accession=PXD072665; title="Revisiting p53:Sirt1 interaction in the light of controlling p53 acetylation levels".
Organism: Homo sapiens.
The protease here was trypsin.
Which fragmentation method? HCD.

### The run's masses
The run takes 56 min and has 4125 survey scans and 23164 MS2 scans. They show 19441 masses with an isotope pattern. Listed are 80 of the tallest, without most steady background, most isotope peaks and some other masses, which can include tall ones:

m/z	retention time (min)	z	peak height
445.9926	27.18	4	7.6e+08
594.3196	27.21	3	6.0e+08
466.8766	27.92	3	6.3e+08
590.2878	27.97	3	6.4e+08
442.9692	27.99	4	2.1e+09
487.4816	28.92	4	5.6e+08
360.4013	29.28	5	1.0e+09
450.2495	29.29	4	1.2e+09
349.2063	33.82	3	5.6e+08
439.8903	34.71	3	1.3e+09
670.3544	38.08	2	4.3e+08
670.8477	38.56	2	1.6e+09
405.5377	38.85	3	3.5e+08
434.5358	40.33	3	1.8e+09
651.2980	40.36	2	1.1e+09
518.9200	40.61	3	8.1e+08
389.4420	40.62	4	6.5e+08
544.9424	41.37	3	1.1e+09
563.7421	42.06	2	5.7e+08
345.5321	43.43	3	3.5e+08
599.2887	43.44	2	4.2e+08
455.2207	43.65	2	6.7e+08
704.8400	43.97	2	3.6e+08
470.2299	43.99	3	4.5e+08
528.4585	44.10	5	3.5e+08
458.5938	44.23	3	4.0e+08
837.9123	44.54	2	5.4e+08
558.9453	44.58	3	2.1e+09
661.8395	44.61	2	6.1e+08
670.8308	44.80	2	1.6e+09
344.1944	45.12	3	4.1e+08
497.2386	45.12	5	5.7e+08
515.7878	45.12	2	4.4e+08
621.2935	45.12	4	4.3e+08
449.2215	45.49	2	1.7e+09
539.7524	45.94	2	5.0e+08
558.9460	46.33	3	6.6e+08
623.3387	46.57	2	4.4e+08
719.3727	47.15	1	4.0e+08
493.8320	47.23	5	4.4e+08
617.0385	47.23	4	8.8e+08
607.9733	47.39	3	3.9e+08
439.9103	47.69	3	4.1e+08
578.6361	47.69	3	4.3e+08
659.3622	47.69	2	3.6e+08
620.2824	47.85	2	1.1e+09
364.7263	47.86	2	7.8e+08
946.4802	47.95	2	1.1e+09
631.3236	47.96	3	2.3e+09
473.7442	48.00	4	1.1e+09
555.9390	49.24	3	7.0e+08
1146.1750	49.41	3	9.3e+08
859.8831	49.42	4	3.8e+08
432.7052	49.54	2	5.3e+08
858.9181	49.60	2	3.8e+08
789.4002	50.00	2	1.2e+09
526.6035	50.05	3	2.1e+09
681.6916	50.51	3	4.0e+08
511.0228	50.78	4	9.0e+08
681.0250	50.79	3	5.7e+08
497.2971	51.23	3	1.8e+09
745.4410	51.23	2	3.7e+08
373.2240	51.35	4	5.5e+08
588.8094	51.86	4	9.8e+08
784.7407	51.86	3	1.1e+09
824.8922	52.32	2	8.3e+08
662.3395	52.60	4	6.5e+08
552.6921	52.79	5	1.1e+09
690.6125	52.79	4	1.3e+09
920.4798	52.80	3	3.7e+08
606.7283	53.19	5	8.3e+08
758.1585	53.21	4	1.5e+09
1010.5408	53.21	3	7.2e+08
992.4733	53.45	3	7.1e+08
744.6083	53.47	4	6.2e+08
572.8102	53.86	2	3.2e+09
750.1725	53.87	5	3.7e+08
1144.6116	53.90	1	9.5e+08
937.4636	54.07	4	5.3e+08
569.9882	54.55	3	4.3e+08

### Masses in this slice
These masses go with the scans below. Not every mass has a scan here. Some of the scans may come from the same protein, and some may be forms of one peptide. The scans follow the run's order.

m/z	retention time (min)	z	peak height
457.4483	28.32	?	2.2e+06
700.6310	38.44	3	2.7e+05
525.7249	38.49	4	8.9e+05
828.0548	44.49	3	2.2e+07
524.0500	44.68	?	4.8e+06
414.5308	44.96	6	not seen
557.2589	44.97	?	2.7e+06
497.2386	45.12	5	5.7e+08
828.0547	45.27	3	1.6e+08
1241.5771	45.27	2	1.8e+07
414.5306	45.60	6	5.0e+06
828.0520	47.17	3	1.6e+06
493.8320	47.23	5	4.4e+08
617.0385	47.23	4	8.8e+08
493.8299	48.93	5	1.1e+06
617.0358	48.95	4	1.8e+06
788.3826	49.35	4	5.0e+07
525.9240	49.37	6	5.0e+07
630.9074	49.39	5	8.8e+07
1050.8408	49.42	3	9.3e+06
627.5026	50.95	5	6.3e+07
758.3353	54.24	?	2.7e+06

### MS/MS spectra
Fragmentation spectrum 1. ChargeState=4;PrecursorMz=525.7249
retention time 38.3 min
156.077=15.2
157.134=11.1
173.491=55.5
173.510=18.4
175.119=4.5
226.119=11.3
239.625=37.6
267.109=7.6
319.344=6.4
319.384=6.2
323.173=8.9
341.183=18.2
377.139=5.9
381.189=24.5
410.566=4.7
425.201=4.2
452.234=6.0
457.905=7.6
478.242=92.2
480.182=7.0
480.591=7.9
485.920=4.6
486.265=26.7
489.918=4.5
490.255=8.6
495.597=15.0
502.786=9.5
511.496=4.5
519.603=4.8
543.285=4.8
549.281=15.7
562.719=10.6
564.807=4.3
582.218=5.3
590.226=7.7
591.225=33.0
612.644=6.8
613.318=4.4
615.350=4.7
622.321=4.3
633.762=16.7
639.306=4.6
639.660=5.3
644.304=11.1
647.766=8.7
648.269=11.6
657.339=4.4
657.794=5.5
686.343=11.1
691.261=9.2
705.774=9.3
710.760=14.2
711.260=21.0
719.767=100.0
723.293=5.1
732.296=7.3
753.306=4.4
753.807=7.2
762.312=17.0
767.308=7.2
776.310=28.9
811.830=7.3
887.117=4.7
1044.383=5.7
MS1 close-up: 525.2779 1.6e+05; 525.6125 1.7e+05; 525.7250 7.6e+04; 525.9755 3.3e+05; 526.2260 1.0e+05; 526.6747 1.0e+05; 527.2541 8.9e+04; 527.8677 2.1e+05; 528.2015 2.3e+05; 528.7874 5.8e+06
What it could be:
1. C(cam)PHHERC(cam)SDSDGLAPPQH 0.90
Peak assignments: y1 = 156.08 | y3 = 381.19 | y4 = 478.24 | y4^2 = 239.63 | y5 = 549.28 | b9^2 = 590.23 | b11^2 = 691.26 | b12^2 = 719.77 | b12^3 = 480.18 | b13^2 = 776.31 | b14^2 = 811.83 | y2-NH3 = 267.11 | y6-NH3^2 = 323.17 | y12-NH3^2 = 633.76 | b3-H2O = 377.14 | b12-H2O^2 = 710.76 | b12-NH3^2 = 711.26 | b13-H2O^2 = 767.31 | internal-PQ = 226.12

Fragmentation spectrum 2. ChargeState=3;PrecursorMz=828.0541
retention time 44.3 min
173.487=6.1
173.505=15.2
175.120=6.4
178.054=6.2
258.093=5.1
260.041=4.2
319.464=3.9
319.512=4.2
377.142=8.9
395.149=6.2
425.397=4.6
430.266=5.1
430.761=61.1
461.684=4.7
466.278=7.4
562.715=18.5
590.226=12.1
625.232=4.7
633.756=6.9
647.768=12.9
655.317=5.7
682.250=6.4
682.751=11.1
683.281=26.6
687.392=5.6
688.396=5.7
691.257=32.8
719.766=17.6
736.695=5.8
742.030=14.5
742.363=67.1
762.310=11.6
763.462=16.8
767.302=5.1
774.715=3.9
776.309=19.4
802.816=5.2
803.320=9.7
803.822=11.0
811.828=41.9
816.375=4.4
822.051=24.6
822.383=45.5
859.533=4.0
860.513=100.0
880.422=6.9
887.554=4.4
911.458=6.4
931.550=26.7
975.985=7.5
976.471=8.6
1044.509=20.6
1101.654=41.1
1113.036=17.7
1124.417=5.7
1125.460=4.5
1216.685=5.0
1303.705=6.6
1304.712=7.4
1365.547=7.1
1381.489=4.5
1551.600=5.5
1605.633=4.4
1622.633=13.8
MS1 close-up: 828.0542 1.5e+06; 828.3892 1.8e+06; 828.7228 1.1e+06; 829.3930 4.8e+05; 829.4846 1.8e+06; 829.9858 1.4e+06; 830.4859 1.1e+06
Against scan 1, the neutral mass is about 382.27 Da heavier. Shared peaks include scan 1's b9^2, b11^2, b12^2, b13^2 and b14^2. Moved by the same mass, divided by the ion's charge: scan 1's y3 to 763.46 (y6 here), y4 to 860.51 (y7 here), y4^2 to 430.76 (y7^2 here), y5 to 931.55 (y8 here).
What it could be:
1. C(cam)PHHERC(cam)SDSDGLAPPQHLIR 0.99
Peak assignments: y1 = 175.12 | y6 = 763.46 | y7 = 860.51 | y7^2 = 430.76 | y8 = 931.55 | y8^2 = 466.28 | y10 = 1101.65 | y11 = 1216.69 | y12 = 1303.71 | y16^2 = 911.46 | y17^2 = 975.99 | y18^2 = 1044.51 | y19^2 = 1113.04 | y19^3 = 742.36 | y20^3 = 774.72 | b2 = 258.09 | b3 = 395.15 | b9^2 = 590.23 | b11^2 = 691.26 | b12^2 = 719.77 | b13 = 1551.60 | b13^2 = 776.31 | b14^2 = 811.83 | b3-H2O = 377.14 | b10-NH3^2 = 625.23 | b11-H2O^2 = 682.25 | b13-H2O^2 = 767.30 | b14-NH3 = 1605.63 | b14-H2O^2 = 802.82 | b14-NH3^2 = 803.32 | precursor-H2O^3 = 822.05 | precursor-NH3^3 = 822.38 | b14-NH3^2 13C = 803.82 | y12 13C = 1304.71

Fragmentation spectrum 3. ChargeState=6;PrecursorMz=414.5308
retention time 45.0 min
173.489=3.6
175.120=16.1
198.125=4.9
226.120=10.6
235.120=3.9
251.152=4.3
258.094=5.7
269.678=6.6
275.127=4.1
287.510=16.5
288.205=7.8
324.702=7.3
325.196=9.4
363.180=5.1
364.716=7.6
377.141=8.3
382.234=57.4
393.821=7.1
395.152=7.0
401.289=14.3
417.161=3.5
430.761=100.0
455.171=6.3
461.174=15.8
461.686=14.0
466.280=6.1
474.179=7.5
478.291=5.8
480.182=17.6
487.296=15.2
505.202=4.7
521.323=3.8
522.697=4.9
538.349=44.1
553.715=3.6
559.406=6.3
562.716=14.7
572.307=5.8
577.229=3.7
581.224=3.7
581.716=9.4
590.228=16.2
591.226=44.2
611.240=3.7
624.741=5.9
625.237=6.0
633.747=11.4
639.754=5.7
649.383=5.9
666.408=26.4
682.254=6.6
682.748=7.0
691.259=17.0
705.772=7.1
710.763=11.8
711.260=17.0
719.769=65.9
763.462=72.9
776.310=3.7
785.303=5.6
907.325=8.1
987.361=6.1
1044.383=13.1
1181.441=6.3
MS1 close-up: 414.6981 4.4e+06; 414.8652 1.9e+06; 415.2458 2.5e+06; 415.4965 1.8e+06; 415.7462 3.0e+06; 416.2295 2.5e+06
The same neutral mass as scan 2, in a different charge state. The peaks in common include that scan's b9^2, b11^2, b12^2, b13^2, y1, y6, y7^2 and y8^2.
What it could be:
1. C(cam)PHHERC(cam)SDSDGLAPPQHLIR 0.99
Peak assignments: y1 = 175.12 | y2 = 288.21 | y3 = 401.29 | y4 = 538.35 | y4^2 = 269.68 | y5 = 666.41 | y6 = 763.46 | y6^2 = 382.23 | y7^2 = 430.76 | y7^3 = 287.51 | y8^2 = 466.28 | b2 = 258.09 | b3 = 395.15 | b9^2 = 590.23 | b9^3 = 393.82 | b10^2 = 633.75 | b11^2 = 691.26 | b11^3 = 461.17 | b12^2 = 719.77 | b12^3 = 480.18 | b13^2 = 776.31 | y4-NH3 = 521.32 | y5-NH3 = 649.38 | y5-NH3^2 = 325.20 | b3-H2O = 377.14 | b9-H2O^2 = 581.22 | b9-NH3^2 = 581.72 | b10-H2O^2 = 624.74 | b10-NH3^2 = 625.24 | b11-H2O^2 = 682.25 | b11-NH3^2 = 682.75 | b12-H2O^2 = 710.76 | b12-NH3^2 = 711.26 | internal-PQ-CO = 198.13 | internal-PQ = 226.12 | internal-PH = 235.12 | internal-HL = 251.15 | internal-HH = 275.13 | internal-PQH = 363.18

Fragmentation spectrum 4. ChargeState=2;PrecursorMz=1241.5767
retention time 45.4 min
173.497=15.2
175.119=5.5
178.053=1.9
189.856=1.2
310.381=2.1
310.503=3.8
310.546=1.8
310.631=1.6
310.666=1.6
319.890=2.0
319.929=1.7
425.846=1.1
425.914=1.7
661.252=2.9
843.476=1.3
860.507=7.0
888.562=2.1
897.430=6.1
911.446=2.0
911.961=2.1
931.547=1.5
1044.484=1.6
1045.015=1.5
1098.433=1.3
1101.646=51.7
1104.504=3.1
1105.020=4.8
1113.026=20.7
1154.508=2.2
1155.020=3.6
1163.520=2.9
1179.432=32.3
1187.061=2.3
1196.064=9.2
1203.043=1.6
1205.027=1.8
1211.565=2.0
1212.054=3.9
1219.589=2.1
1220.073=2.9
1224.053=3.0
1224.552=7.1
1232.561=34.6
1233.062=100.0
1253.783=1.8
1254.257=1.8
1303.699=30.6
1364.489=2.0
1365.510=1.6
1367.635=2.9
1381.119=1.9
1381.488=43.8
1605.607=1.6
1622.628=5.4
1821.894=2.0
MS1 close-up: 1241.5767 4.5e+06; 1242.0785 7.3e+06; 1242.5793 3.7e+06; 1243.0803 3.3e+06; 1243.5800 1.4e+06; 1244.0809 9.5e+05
The same neutral mass as scan 2, at another charge. The peaks in common include that scan's y1, y7, y8, y10, y12, y16^2 and y19^2.
What it could be:
1. C(cam)PHHERC(cam)SDSDGLAPPQHLIR 0.90
Peak assignments: y1 = 175.12 | y7 = 860.51 | y8 = 931.55 | y10 = 1101.65 | y12 = 1303.70 | y16 = 1821.89 | y16^2 = 911.45 | y18^2 = 1044.48 | y19^2 = 1113.03 | b5 = 661.25 | b9 = 1179.43 | b11 = 1381.49 | b14 = 1622.63 | b20^2 = 1154.51 | y7-NH3 = 843.48 | y19-NH3^2 = 1104.50 | b14-NH3 = 1605.61 | precursor-H2O^2 = 1232.56 | precursor-NH3^2 = 1233.06 | b20^2 13C = 1155.02

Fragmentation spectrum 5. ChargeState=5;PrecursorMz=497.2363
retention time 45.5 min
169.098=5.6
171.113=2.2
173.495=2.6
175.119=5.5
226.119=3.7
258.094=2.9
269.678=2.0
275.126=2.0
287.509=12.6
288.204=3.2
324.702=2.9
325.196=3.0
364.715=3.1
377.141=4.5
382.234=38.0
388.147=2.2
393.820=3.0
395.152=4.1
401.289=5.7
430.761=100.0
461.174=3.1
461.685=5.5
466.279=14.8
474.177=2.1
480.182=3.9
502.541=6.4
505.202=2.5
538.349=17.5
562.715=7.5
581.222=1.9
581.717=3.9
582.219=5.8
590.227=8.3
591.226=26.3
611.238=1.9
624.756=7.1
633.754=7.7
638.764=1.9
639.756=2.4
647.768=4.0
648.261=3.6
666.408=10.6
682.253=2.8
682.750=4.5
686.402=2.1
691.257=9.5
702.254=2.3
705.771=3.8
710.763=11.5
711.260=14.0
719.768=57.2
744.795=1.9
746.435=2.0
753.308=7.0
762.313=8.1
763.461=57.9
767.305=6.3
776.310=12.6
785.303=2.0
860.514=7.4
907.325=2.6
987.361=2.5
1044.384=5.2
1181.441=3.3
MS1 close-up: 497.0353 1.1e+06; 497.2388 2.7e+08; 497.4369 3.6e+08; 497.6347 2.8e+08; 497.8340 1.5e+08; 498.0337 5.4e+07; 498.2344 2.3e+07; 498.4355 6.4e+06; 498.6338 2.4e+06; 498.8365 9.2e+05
The same neutral mass as scan 3, at another charge. The peaks in common include that scan's y4, y4^2, y5, y6, y6^2, y7^2, y7^3 and y8^2.
What it could be:
1. C(cam)PHHERC(cam)SDSDGLAPPQHLIR 0.99
Peak assignments: y1 = 175.12 | y2 = 288.20 | y3 = 401.29 | y4 = 538.35 | y4^2 = 269.68 | y5 = 666.41 | y6 = 763.46 | y6^2 = 382.23 | y7 = 860.51 | y7^2 = 430.76 | y7^3 = 287.51 | y8^2 = 466.28 | b2 = 258.09 | b3 = 395.15 | b9^2 = 590.23 | b9^3 = 393.82 | b11^2 = 691.26 | b11^3 = 461.17 | b12^2 = 719.77 | b12^3 = 480.18 | b13^2 = 776.31 | y5-NH3^2 = 325.20 | y6-NH3 = 746.44 | b3-H2O = 377.14 | b9-H2O^2 = 581.22 | b9-NH3^2 = 581.72 | b11-H2O^2 = 682.25 | b11-NH3^2 = 682.75 | b12-H2O^2 = 710.76 | b12-NH3^2 = 711.26 | b13-H2O^2 = 767.31 | internal-AP = 169.10 | internal-GL = 171.11 | internal-PQ = 226.12 | internal-HH = 275.13 | internal-PPQHLI = 686.40

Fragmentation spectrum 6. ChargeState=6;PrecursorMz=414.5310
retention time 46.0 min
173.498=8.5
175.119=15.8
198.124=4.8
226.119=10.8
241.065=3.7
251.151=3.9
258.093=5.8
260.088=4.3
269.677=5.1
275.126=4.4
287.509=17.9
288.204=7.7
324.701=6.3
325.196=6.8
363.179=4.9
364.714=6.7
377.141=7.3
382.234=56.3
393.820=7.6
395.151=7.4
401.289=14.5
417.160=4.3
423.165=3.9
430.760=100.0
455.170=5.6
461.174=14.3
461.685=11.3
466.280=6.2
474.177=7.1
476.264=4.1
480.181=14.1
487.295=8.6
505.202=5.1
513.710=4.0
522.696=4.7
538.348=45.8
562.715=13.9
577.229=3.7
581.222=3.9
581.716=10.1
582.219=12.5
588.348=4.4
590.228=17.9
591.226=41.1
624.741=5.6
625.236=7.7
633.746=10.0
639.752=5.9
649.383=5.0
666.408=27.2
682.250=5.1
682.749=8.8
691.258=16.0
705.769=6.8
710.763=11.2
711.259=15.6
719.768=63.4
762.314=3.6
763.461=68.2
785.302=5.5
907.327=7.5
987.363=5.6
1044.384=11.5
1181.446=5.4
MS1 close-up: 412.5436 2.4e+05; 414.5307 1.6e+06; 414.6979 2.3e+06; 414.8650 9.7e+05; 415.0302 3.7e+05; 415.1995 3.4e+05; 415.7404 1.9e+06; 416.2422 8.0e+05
The same precursor as scan 3. Shared peaks include scan 3's y4, y4^2, y5, y6, y6^2, y7^2, y7^3 and y8^2.
What it could be:
1. C(cam)PHHERC(cam)SDSDGLAPPQHLIR 0.99
Peak assignments: y1 = 175.12 | y2 = 288.20 | y3 = 401.29 | y4 = 538.35 | y4^2 = 269.68 | y5 = 666.41 | y6 = 763.46 | y6^2 = 382.23 | y7^2 = 430.76 | y7^3 = 287.51 | y8^2 = 466.28 | b2 = 258.09 | b3 = 395.15 | b9^2 = 590.23 | b9^3 = 393.82 | b10^2 = 633.75 | b11^2 = 691.26 | b11^3 = 461.17 | b12^2 = 719.77 | b12^3 = 480.18 | y5-NH3 = 649.38 | y5-NH3^2 = 325.20 | b3-H2O = 377.14 | b9-H2O^2 = 581.22 | b9-NH3^2 = 581.72 | b10-H2O^2 = 624.74 | b10-NH3^2 = 625.24 | b11-H2O^2 = 682.25 | b11-NH3^2 = 682.75 | b12-H2O^2 = 710.76 | b12-NH3^2 = 711.26 | internal-PQ-CO = 198.12 | internal-PQ = 226.12 | internal-HL = 251.15 | internal-SDG = 260.09 | internal-HH = 275.13 | internal-PQH = 363.18 | internal-PQHL = 476.26 | b9-NH3^2 13C = 582.22

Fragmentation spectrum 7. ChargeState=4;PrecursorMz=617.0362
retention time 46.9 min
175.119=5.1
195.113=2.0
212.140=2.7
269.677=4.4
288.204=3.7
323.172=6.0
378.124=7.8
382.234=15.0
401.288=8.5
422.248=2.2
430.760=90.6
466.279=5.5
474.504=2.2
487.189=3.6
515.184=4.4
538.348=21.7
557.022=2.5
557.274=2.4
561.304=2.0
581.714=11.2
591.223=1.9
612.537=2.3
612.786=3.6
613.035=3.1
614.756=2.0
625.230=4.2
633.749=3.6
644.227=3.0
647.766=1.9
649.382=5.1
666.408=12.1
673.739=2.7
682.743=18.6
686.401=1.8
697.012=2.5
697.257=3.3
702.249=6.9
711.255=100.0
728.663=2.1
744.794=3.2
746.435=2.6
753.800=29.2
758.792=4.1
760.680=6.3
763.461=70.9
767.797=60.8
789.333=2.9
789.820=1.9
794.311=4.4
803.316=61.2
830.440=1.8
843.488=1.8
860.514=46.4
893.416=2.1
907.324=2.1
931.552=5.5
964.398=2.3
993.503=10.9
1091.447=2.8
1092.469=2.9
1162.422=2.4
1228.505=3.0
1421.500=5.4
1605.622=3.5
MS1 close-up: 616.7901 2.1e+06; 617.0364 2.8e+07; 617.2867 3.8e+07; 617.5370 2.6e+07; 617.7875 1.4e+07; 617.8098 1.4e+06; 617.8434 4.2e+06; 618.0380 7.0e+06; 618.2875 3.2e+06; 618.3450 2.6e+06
Relative to scan 4, the neutral mass is about 17.02 Da lighter. Shared peaks include scan 4's y1, y7 and y8. Moved by the same mass: that scan's b5 to 644.23, b9 to 1162.42, b14 to 1605.62.
What it could be:
1. C(pyrocam)PHHERC(cam)SDSDGLAPPQHLIR 0.70
Peak assignments: y1 = 175.12 | y2 = 288.20 | y3 = 401.29 | y4 = 538.35 | y4^2 = 269.68 | y5 = 666.41 | y6 = 763.46 | y6^2 = 382.23 | y7 = 860.51 | y7^2 = 430.76 | y8 = 931.55 | y8^2 = 466.28 | y19^4 = 557.02 | b3 = 378.12 | b4 = 515.18 | b5 = 644.23 | b9 = 1162.42 | b9^2 = 581.71 | b10^2 = 625.23 | b11^2 = 682.74 | b12 = 1421.50 | b12^2 = 711.26 | b12^3 = 474.50 | b13^2 = 767.80 | b14 = 1605.62 | b14^2 = 803.32 | b17^2 = 964.40 | y5-NH3 = 649.38 | y6-NH3 = 746.44 | y7-NH3 = 843.49 | y7-NH3^2 = 422.25 | b11-H2O^2 = 673.74 | b12-H2O^2 = 702.25 | b13-H2O^2 = 758.79 | b14-H2O^2 = 794.31 | a4 = 487.19 | precursor-H2O^4 = 612.54 | precursor-NH3^4 = 612.79 | internal-PP = 195.11 | internal-PPQ = 323.17 | internal-PPQHLI = 686.40 | y19^4 13C = 557.27 | precursor-NH3^4 13C = 613.04

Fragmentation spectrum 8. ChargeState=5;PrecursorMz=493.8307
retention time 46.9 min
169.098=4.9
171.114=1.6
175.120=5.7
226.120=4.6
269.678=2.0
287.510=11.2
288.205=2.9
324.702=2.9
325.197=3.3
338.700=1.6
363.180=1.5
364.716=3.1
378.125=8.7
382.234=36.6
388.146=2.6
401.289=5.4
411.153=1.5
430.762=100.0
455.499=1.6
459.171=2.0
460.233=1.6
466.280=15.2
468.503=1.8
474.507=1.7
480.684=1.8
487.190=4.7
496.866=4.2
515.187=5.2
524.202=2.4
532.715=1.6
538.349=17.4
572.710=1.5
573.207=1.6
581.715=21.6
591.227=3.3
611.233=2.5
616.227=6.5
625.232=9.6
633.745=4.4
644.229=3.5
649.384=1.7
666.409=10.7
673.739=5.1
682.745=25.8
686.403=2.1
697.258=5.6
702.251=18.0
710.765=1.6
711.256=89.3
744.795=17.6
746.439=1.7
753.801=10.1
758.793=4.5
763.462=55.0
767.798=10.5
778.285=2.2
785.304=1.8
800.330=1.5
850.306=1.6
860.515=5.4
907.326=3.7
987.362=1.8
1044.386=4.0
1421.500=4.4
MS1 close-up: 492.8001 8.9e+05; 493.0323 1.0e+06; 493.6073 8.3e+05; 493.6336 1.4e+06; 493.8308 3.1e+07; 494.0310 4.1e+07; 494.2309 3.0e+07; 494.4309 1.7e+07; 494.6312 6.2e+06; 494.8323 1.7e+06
Compared with scan 4, this peptide measures about 17.02 Da lighter. Shared peaks include scan 4's y1 and y7. Shifted by that mass: scan 4's b5 to 644.23.
What it could be:
1. C(pyrocam)PHHERC(cam)SDSDGLAPPQHLIR 0.70
Peak assignments: y1 = 175.12 | y2 = 288.21 | y3 = 401.29 | y4 = 538.35 | y4^2 = 269.68 | y5 = 666.41 | y6 = 763.46 | y6^2 = 382.23 | y7 = 860.52 | y7^2 = 430.76 | y7^3 = 287.51 | y8^2 = 466.28 | b3 = 378.13 | b4 = 515.19 | b5 = 644.23 | b6 = 800.33 | b7^2 = 480.68 | b8^2 = 524.20 | b9^2 = 581.72 | b9^3 = 388.15 | b10^2 = 625.23 | b11^2 = 682.75 | b11^3 = 455.50 | b12 = 1421.50 | b12^2 = 711.26 | b12^3 = 474.51 | b13^2 = 767.80 | y5-NH3 = 649.38 | y5-NH3^2 = 325.20 | y6-NH3 = 746.44 | b9-H2O^2 = 572.71 | b9-NH3^2 = 573.21 | b10-H2O^2 = 616.23 | b11-H2O^2 = 673.74 | b12-H2O^2 = 702.25 | b13-H2O^2 = 758.79 | a4 = 487.19 | internal-AP = 169.10 | internal-GL = 171.11 | internal-PQ = 226.12 | internal-PQH = 363.18 | internal-PPQH = 460.23 | internal-PPQHLI = 686.40

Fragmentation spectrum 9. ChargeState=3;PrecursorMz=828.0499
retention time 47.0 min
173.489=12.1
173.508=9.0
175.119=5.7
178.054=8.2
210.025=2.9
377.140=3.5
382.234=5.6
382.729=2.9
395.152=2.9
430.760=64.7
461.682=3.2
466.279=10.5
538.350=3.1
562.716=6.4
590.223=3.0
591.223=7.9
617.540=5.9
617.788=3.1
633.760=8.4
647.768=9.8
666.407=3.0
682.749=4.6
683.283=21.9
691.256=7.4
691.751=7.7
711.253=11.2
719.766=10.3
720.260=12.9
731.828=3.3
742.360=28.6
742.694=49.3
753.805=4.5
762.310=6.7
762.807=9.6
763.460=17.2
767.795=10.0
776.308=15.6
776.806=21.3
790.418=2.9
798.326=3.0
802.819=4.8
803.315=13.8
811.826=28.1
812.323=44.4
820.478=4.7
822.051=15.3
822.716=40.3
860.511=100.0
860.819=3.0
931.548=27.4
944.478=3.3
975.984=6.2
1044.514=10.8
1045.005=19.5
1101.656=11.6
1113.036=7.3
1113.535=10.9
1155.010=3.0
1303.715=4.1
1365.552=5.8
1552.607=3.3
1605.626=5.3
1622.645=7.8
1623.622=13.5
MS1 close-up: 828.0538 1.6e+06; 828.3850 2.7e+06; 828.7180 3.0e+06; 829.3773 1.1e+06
The same neutral mass as scan 4, in a different charge state, but 2 min later. The peaks in common include scan 4's b14, y1, y7, y8, y10, y12 and y19^2.
What it could be:
1. C(cam)PHHERC(cam)SDSDGLAPPQHLIR 0.99
Peak assignments: y1 = 175.12 | y4 = 538.35 | y5 = 666.41 | y6 = 763.46 | y6^2 = 382.23 | y7 = 860.51 | y7^2 = 430.76 | y8 = 931.55 | y8^2 = 466.28 | y10 = 1101.66 | y12 = 1303.72 | y17^2 = 975.98 | y18^2 = 1044.51 | y19^2 = 1113.04 | y19^3 = 742.36 | b3 = 395.15 | b9^2 = 590.22 | b11^2 = 691.26 | b12^2 = 719.77 | b13^2 = 776.31 | b14 = 1622.65 | b14^2 = 811.83 | b3-H2O = 377.14 | b11-NH3^2 = 682.75 | b12-NH3^2 = 711.25 | b13-NH3^2 = 767.80 | b14-NH3 = 1605.63 | b14-H2O^2 = 802.82 | b14-NH3^2 = 803.32 | precursor-H2O^3 = 822.05 | y19^3 13C = 742.69 | b13^2 13C = 776.81 | b14^2 13C = 812.32 | y19^2 13C = 1113.54

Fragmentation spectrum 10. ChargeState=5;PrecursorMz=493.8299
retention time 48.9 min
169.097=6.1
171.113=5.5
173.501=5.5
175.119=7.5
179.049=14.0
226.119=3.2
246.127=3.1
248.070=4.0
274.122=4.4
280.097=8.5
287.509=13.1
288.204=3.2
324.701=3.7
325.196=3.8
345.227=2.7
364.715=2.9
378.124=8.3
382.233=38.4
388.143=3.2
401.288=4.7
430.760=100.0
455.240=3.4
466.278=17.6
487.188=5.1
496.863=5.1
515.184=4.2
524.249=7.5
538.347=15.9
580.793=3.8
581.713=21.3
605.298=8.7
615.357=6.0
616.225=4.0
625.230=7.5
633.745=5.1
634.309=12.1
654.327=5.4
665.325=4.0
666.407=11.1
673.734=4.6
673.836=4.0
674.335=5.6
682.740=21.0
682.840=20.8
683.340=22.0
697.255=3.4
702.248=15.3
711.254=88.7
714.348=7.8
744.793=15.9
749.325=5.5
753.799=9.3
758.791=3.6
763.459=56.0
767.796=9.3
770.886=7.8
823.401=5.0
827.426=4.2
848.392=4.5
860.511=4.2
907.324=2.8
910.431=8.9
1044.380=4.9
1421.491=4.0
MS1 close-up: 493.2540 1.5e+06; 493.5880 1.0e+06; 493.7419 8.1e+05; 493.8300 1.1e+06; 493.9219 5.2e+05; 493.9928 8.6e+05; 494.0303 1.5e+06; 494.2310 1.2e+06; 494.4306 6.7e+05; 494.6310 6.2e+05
Relative to scan 9, the neutral mass is about 17.01 Da lighter. Shared peaks include scan 9's y1, y4, y5, y6, y6^2, y7, y7^2 and y8^2. Shifted by that mass, divided by the ion's charge: scan 9's b9^2 to 581.71, b11^2 to 682.74, b12^2 to 711.25, b13^2 to 767.80.
What it could be:
1. C(pyrocam)PHHERC(cam)SDSDGLAPPQHLIR 0.70
Peak assignments: y1 = 175.12 | y2 = 288.20 | y3 = 401.29 | y4 = 538.35 | y5 = 666.41 | y6 = 763.46 | y6^2 = 382.23 | y7 = 860.51 | y7^2 = 430.76 | y7^3 = 287.51 | y8^2 = 466.28 | b3 = 378.12 | b4 = 515.18 | b9^2 = 581.71 | b9^3 = 388.14 | b10^2 = 625.23 | b11^2 = 682.74 | b12 = 1421.49 | b12^2 = 711.25 | b13^2 = 767.80 | y5-NH3^2 = 325.20 | b10-H2O^2 = 616.23 | b11-H2O^2 = 673.73 | b12-H2O^2 = 702.25 | b13-H2O^2 = 758.79 | a4 = 487.19 | internal-AP = 169.10 | internal-GL = 171.11 | internal-PQ = 226.12 | internal-C(cam)S = 248.07

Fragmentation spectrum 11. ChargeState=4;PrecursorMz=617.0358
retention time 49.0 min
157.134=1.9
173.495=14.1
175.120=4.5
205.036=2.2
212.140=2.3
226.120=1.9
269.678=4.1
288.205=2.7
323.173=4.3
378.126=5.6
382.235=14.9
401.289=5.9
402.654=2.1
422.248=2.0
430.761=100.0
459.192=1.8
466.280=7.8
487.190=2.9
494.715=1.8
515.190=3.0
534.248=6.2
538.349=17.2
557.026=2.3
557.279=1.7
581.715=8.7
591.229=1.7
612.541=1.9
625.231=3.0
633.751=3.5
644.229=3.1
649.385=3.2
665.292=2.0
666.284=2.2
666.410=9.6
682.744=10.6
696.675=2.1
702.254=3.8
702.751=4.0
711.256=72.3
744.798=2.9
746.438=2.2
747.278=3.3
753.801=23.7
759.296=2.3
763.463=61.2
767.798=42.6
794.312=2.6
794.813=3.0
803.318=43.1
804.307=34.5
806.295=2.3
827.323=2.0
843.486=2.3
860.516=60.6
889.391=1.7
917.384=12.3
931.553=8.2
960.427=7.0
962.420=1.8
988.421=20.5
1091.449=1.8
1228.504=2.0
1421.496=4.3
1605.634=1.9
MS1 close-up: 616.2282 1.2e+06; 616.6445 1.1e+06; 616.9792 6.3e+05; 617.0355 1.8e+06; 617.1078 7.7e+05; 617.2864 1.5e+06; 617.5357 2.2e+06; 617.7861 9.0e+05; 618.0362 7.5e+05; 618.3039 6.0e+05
Relative to scan 9, this peptide measures about 17.01 Da lighter. Recurring here: scan 9's y4, y5, y6, y6^2, y7, y7^2, y8 and y8^2. Moved by the same mass, divided by the ion's charge: scan 9's b9^2 to 581.72, b11^2 to 682.74, b12^2 to 711.26, b13^2 to 767.80, b14 to 1605.63.
What it could be:
1. C(pyrocam)PHHERC(cam)SDSDGLAPPQHLIR 0.70
Peak assignments: y1 = 175.12 | y2 = 288.21 | y3 = 401.29 | y4 = 538.35 | y4^2 = 269.68 | y5 = 666.41 | y6 = 763.46 | y6^2 = 382.24 | y7 = 860.52 | y7^2 = 430.76 | y8 = 931.55 | y8^2 = 466.28 | y18^3 = 696.68 | y19^4 = 557.03 | b3 = 378.13 | b4 = 515.19 | b5 = 644.23 | b9^2 = 581.72 | b10^2 = 625.23 | b11^2 = 682.74 | b12 = 1421.50 | b12^2 = 711.26 | b13^2 = 767.80 | b14 = 1605.63 | b14^2 = 803.32 | y5-NH3 = 649.39 | y6-NH3 = 746.44 | y7-NH3 = 843.49 | y7-NH3^2 = 422.25 | b12-H2O^2 = 702.25 | b14-H2O^2 = 794.31 | a4 = 487.19 | precursor-H2O^4 = 612.54 | internal-PQ = 226.12 | internal-PPQ = 323.17 | y19^4 13C = 557.28 | b12-H2O^2 13C = 702.75 | b14-H2O^2 13C = 794.81

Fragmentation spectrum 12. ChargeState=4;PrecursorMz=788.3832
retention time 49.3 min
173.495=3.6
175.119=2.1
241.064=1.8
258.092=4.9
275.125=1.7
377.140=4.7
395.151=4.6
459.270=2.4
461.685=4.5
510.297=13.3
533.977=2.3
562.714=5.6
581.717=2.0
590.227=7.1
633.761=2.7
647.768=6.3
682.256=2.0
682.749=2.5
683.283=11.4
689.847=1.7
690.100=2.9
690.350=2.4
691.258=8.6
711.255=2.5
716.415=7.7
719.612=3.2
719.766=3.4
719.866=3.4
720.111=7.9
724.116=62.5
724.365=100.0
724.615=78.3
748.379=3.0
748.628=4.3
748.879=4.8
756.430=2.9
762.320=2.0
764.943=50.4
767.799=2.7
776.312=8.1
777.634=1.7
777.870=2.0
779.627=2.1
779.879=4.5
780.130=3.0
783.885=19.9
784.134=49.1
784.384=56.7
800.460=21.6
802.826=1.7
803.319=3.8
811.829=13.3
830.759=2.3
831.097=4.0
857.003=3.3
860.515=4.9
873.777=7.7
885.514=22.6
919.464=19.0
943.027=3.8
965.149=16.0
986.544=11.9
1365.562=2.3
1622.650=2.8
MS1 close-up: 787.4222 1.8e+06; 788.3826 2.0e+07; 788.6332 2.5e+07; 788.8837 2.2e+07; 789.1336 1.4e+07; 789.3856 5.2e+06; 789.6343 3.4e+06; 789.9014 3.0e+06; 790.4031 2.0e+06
Relative to scan 5, the neutral mass is about 668.36 Da heavier. The peaks in common include that scan's b2, b3, b9^2, b11^2, b12^2, b13^2 and y1. Shifted by that mass, divided by the ion's charge: scan 5's y6^2 to 716.42 (y12^2 here), y7^2 to 764.94 (y13^2 here), y7^3 to 510.30 (y13^3 here), y8^2 to 800.46 (y14^2 here).
What it could be:
1. C(cam)PHHERC(cam)SDSDGLAPPQHLIRVEGNLR 0.99
Peak assignments: y1 = 175.12 | y4 = 459.27 | y12^2 = 716.42 | y13^2 = 764.94 | y13^3 = 510.30 | y14^2 = 800.46 | y14^3 = 533.98 | y15^2 = 857.00 | y16^2 = 885.51 | y17^2 = 943.03 | y18^2 = 986.54 | y22^3 = 830.76 | y23^3 = 873.78 | y24^3 = 919.46 | y24^4 = 689.85 | y25^3 = 965.15 | y25^4 = 724.12 | y26^4 = 748.38 | b2 = 258.09 | b3 = 395.15 | b9^2 = 590.23 | b11^2 = 691.26 | b12^2 = 719.77 | b13^2 = 776.31 | b14 = 1622.65 | b14^2 = 811.83 | y13-NH3^2 = 756.43 | b3-H2O = 377.14 | b9-NH3^2 = 581.72 | b11-H2O^2 = 682.26 | b11-NH3^2 = 682.75 | b12-NH3^2 = 711.26 | b13-NH3^2 = 767.80 | b14-H2O^2 = 802.83 | b14-NH3^2 = 803.32 | precursor-H2O^4 = 783.89 | precursor-NH3^4 = 784.13 | internal-HH = 275.13 | y24^4 13C = 690.10 | y24^4 13C2 = 690.35 | y25^4 13C = 724.37 | y25^4 13C2 = 724.62 | y26^4 13C = 748.63 | y26^4 13C2 = 748.88 | precursor-NH3^4 13C = 784.38 | y22^3 13C = 831.10

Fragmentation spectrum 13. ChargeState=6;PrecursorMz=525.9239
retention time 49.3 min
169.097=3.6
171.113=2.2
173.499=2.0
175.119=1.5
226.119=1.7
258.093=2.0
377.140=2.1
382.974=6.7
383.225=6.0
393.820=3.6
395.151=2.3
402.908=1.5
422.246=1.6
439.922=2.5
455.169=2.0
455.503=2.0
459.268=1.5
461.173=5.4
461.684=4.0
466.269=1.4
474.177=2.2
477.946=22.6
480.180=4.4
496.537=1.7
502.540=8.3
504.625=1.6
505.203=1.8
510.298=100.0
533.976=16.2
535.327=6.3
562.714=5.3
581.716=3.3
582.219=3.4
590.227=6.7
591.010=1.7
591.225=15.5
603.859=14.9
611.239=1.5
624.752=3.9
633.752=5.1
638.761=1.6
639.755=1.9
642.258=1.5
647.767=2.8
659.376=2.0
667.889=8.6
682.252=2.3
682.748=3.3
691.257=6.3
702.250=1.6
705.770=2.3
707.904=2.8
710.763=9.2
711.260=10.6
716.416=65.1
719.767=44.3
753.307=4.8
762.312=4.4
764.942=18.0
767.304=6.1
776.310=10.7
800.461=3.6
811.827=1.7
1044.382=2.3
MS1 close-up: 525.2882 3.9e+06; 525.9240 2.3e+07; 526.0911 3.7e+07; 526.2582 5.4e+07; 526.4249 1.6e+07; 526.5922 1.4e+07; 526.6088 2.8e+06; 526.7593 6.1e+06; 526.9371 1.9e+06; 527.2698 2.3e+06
Same neutral mass as scan 12, in a different charge state and at about the same time. Recurring here: that scan's b14^2, y1, y4, y12^2, y13^2, y13^3, y14^2 and y14^3.
What it could be:
1. C(cam)PHHERC(cam)SDSDGLAPPQHLIRVEGNLR 0.99
Peak assignments: y1 = 175.12 | y4 = 459.27 | y7^2 = 422.25 | y9^2 = 535.33 | y10^2 = 603.86 | y10^3 = 402.91 | y11^2 = 667.89 | y12^2 = 716.42 | y12^3 = 477.95 | y13^2 = 764.94 | y13^3 = 510.30 | y14^2 = 800.46 | y14^3 = 533.98 | b2 = 258.09 | b3 = 395.15 | b9^2 = 590.23 | b9^3 = 393.82 | b11^2 = 691.26 | b11^3 = 461.17 | b12^2 = 719.77 | b12^3 = 480.18 | b13^2 = 776.31 | b14^2 = 811.83 | y11-NH3^2 = 659.38 | y12-NH3^2 = 707.90 | b3-H2O = 377.14 | b9-NH3^2 = 581.72 | b11-H2O^2 = 682.25 | b11-NH3^2 = 682.75 | b12-H2O^2 = 710.76 | b12-NH3^2 = 711.26 | b13-H2O^2 = 767.30 | internal-AP = 169.10 | internal-GL = 171.11 | internal-PQ = 226.12 | b9-NH3^2 13C = 582.22

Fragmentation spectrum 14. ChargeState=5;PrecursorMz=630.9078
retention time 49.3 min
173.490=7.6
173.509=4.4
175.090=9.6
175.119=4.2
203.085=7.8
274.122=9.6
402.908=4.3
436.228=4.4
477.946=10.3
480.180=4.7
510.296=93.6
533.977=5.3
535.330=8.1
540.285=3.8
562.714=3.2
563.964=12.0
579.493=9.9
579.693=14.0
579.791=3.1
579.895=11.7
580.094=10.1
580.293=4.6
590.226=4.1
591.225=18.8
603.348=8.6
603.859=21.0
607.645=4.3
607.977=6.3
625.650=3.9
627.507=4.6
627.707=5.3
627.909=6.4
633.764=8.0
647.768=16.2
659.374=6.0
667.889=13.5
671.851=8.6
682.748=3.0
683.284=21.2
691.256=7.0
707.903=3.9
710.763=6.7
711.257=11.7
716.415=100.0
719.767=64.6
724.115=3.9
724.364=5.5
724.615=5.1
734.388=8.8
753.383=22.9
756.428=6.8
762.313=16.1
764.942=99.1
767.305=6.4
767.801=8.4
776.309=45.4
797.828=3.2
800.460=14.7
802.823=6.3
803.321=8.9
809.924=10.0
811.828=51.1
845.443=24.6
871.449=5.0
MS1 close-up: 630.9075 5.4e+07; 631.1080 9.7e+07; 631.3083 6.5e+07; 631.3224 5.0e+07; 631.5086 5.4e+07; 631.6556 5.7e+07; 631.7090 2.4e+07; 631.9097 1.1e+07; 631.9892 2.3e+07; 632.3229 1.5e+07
The same neutral mass as scan 12, in a different charge state and at about the same time. The peaks in common include that scan's b13^2, b14^2, y1, y12^2, y13^2, y13^3, y14^2 and y14^3.
What it could be:
1. C(cam)PHHERC(cam)SDSDGLAPPQHLIRVEGNLR 0.90
Peak assignments: y1 = 175.12 | y9^2 = 535.33 | y10^2 = 603.86 | y10^3 = 402.91 | y11^2 = 667.89 | y12^2 = 716.42 | y12^3 = 477.95 | y13^2 = 764.94 | y13^3 = 510.30 | y14^2 = 800.46 | y14^3 = 533.98 | y25^5 = 579.49 | b9^2 = 590.23 | b11^2 = 691.26 | b12^2 = 719.77 | b12^3 = 480.18 | b13^2 = 776.31 | b14^2 = 811.83 | y11-NH3^2 = 659.37 | y12-NH3^2 = 707.90 | y13-NH3^2 = 756.43 | b11-NH3^2 = 682.75 | b12-H2O^2 = 710.76 | b12-NH3^2 = 711.26 | b13-H2O^2 = 767.31 | b13-NH3^2 = 767.80 | b14-H2O^2 = 802.82 | b14-NH3^2 = 803.32 | precursor-NH3^5 = 627.51 | y25^5 13C = 579.69 | y25^5 13C2 = 579.90 | y25^5 13C3 = 580.09 | precursor-NH3^5 13C = 627.71 | precursor-NH3^5 13C2 = 627.91

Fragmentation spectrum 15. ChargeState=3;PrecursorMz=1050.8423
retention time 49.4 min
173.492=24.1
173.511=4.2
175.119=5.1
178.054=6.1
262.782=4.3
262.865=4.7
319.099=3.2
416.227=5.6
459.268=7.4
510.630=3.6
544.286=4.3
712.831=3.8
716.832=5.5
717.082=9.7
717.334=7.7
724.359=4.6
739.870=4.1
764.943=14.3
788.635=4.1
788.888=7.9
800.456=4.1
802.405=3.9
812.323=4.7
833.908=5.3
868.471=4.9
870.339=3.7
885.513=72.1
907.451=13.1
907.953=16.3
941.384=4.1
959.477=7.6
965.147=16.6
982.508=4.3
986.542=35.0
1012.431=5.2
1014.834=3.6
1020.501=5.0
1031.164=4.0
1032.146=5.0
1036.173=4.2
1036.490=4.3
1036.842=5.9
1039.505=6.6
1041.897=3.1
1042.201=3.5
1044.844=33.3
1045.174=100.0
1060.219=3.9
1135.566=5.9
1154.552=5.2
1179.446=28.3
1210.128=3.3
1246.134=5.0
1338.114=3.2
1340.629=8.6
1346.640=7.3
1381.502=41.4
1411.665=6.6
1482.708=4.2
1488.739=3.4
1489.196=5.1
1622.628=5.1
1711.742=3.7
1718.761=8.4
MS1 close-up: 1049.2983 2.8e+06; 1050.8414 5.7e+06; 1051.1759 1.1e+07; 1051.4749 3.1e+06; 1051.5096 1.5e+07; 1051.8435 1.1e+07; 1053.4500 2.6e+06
The same neutral mass as scan 12, in a different charge state and at about the same time. The peaks in common include scan 12's b14, y1, y4, y13^2, y14^2, y16^2, y18^2 and y25^3.
What it could be:
1. C(cam)PHHERC(cam)SDSDGLAPPQHLIRVEGNLR 0.60
Peak assignments: y1 = 175.12 | y4 = 459.27 | y13^2 = 764.94 | y14^2 = 800.46 | y16^2 = 885.51 | y18^2 = 986.54 | y25^3 = 965.15 | b9 = 1179.45 | b11 = 1381.50 | b14 = 1622.63 | b23^2 = 1346.64 | b23-NH3^2 = 1338.11 | precursor-H2O^3 = 1044.84 | precursor-NH3^3 = 1045.17

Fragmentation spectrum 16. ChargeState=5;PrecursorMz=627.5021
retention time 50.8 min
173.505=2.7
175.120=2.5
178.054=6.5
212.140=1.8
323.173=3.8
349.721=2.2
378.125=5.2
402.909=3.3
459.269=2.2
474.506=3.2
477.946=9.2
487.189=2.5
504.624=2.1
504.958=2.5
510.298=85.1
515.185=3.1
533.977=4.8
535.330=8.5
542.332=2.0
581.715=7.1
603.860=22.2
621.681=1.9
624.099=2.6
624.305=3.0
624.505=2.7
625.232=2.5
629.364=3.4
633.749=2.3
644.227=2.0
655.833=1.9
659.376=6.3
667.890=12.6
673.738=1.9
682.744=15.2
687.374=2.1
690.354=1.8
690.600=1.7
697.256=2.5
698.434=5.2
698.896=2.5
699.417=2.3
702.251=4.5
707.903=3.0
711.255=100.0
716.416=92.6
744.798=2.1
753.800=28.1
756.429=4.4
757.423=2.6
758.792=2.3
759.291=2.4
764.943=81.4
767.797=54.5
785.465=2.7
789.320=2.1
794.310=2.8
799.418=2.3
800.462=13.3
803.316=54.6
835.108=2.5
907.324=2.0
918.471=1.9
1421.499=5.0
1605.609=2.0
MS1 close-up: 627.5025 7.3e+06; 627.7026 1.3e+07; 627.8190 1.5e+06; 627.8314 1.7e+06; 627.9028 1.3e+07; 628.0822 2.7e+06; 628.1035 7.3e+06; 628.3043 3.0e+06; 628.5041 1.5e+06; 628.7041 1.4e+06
Relative to scan 13, the neutral mass is about 17.03 Da lighter. Recurring here: scan 13's y10^3, y11^2, y12^2, y12^3, y13^2, y13^3, y14^2 and y14^3. Moved by the same mass, divided by the ion's charge: scan 13's b3 to 378.13, b9^2 to 581.72, b11^2 to 682.74, b12^2 to 711.26, b12^3 to 474.51.
What it could be:
1. C(pyrocam)PHHERC(cam)SDSDGLAPPQHLIRVEGNLR 0.70
Peak assignments: y1 = 175.12 | y4 = 459.27 | y9^2 = 535.33 | y10^2 = 603.86 | y10^3 = 402.91 | y11^2 = 667.89 | y12^2 = 716.42 | y12^3 = 477.95 | y13^2 = 764.94 | y13^3 = 510.30 | y14^2 = 800.46 | y14^3 = 533.98 | b3 = 378.13 | b4 = 515.19 | b5 = 644.23 | b9^2 = 581.72 | b10^2 = 625.23 | b11^2 = 682.74 | b12 = 1421.50 | b12^2 = 711.26 | b12^3 = 474.51 | b13^2 = 767.80 | b14^2 = 803.32 | y11-NH3^2 = 659.38 | y12-NH3^2 = 707.90 | y13-NH3^2 = 756.43 | b11-H2O^2 = 673.74 | b12-H2O^2 = 702.25 | b13-H2O^2 = 758.79 | b13-NH3^2 = 759.29 | b14-H2O^2 = 794.31 | a4 = 487.19 | precursor-NH3^5 = 624.10 | internal-PPQ = 323.17 | precursor-NH3^5 13C = 624.31 | precursor-NH3^5 13C2 = 624.51

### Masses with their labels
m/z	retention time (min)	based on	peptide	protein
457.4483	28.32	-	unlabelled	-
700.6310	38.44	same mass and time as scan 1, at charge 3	C(cam)PHHERC(cam)SDSDGLAPPQH	TP53
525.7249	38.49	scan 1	C(cam)PHHERC(cam)SDSDGLAPPQH	TP53
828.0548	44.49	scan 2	C(cam)PHHERC(cam)SDSDGLAPPQHLIR	TP53
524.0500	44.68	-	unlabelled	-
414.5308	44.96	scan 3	C(cam)PHHERC(cam)SDSDGLAPPQHLIR	TP53
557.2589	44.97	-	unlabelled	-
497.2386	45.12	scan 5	C(cam)PHHERC(cam)SDSDGLAPPQHLIR	TP53
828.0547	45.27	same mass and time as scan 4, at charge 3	C(cam)PHHERC(cam)SDSDGLAPPQHLIR	TP53
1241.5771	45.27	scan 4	C(cam)PHHERC(cam)SDSDGLAPPQHLIR	TP53
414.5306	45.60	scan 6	C(cam)PHHERC(cam)SDSDGLAPPQHLIR	TP53
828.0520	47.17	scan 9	C(cam)PHHERC(cam)SDSDGLAPPQHLIR	TP53
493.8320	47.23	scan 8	C(pyrocam)PHHERC(cam)SDSDGLAPPQHLIR (uncertain)	TP53, if the peptide is right
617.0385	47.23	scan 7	C(pyrocam)PHHERC(cam)SDSDGLAPPQHLIR (uncertain)	TP53, if the peptide is right
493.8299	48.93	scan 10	C(pyrocam)PHHERC(cam)SDSDGLAPPQHLIR (uncertain)	TP53, if the peptide is right
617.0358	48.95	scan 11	C(pyrocam)PHHERC(cam)SDSDGLAPPQHLIR (uncertain)	TP53, if the peptide is right
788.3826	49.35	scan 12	C(cam)PHHERC(cam)SDSDGLAPPQHLIRVEGNLR	TP53
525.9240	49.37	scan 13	C(cam)PHHERC(cam)SDSDGLAPPQHLIRVEGNLR	TP53
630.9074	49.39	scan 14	C(cam)PHHERC(cam)SDSDGLAPPQHLIRVEGNLR	TP53
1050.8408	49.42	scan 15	C(cam)PHHERC(cam)SDSDGLAPPQHLIRVEGNLR (uncertain)	TP53, if the peptide is right
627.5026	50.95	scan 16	C(pyrocam)PHHERC(cam)SDSDGLAPPQHLIRVEGNLR (uncertain)	TP53, if the peptide is right
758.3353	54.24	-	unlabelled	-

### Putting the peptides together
- Scans 1, 2, 3, 4, 5, 6, 9, 12, 13 and 14: 3 peptides of Cellular tumor antigen p53 (TP53, P04637). These scans cover residues 176-202 of its 393 residues. Scans 7, 8, 10, 11, 15 and 16 may belong here too.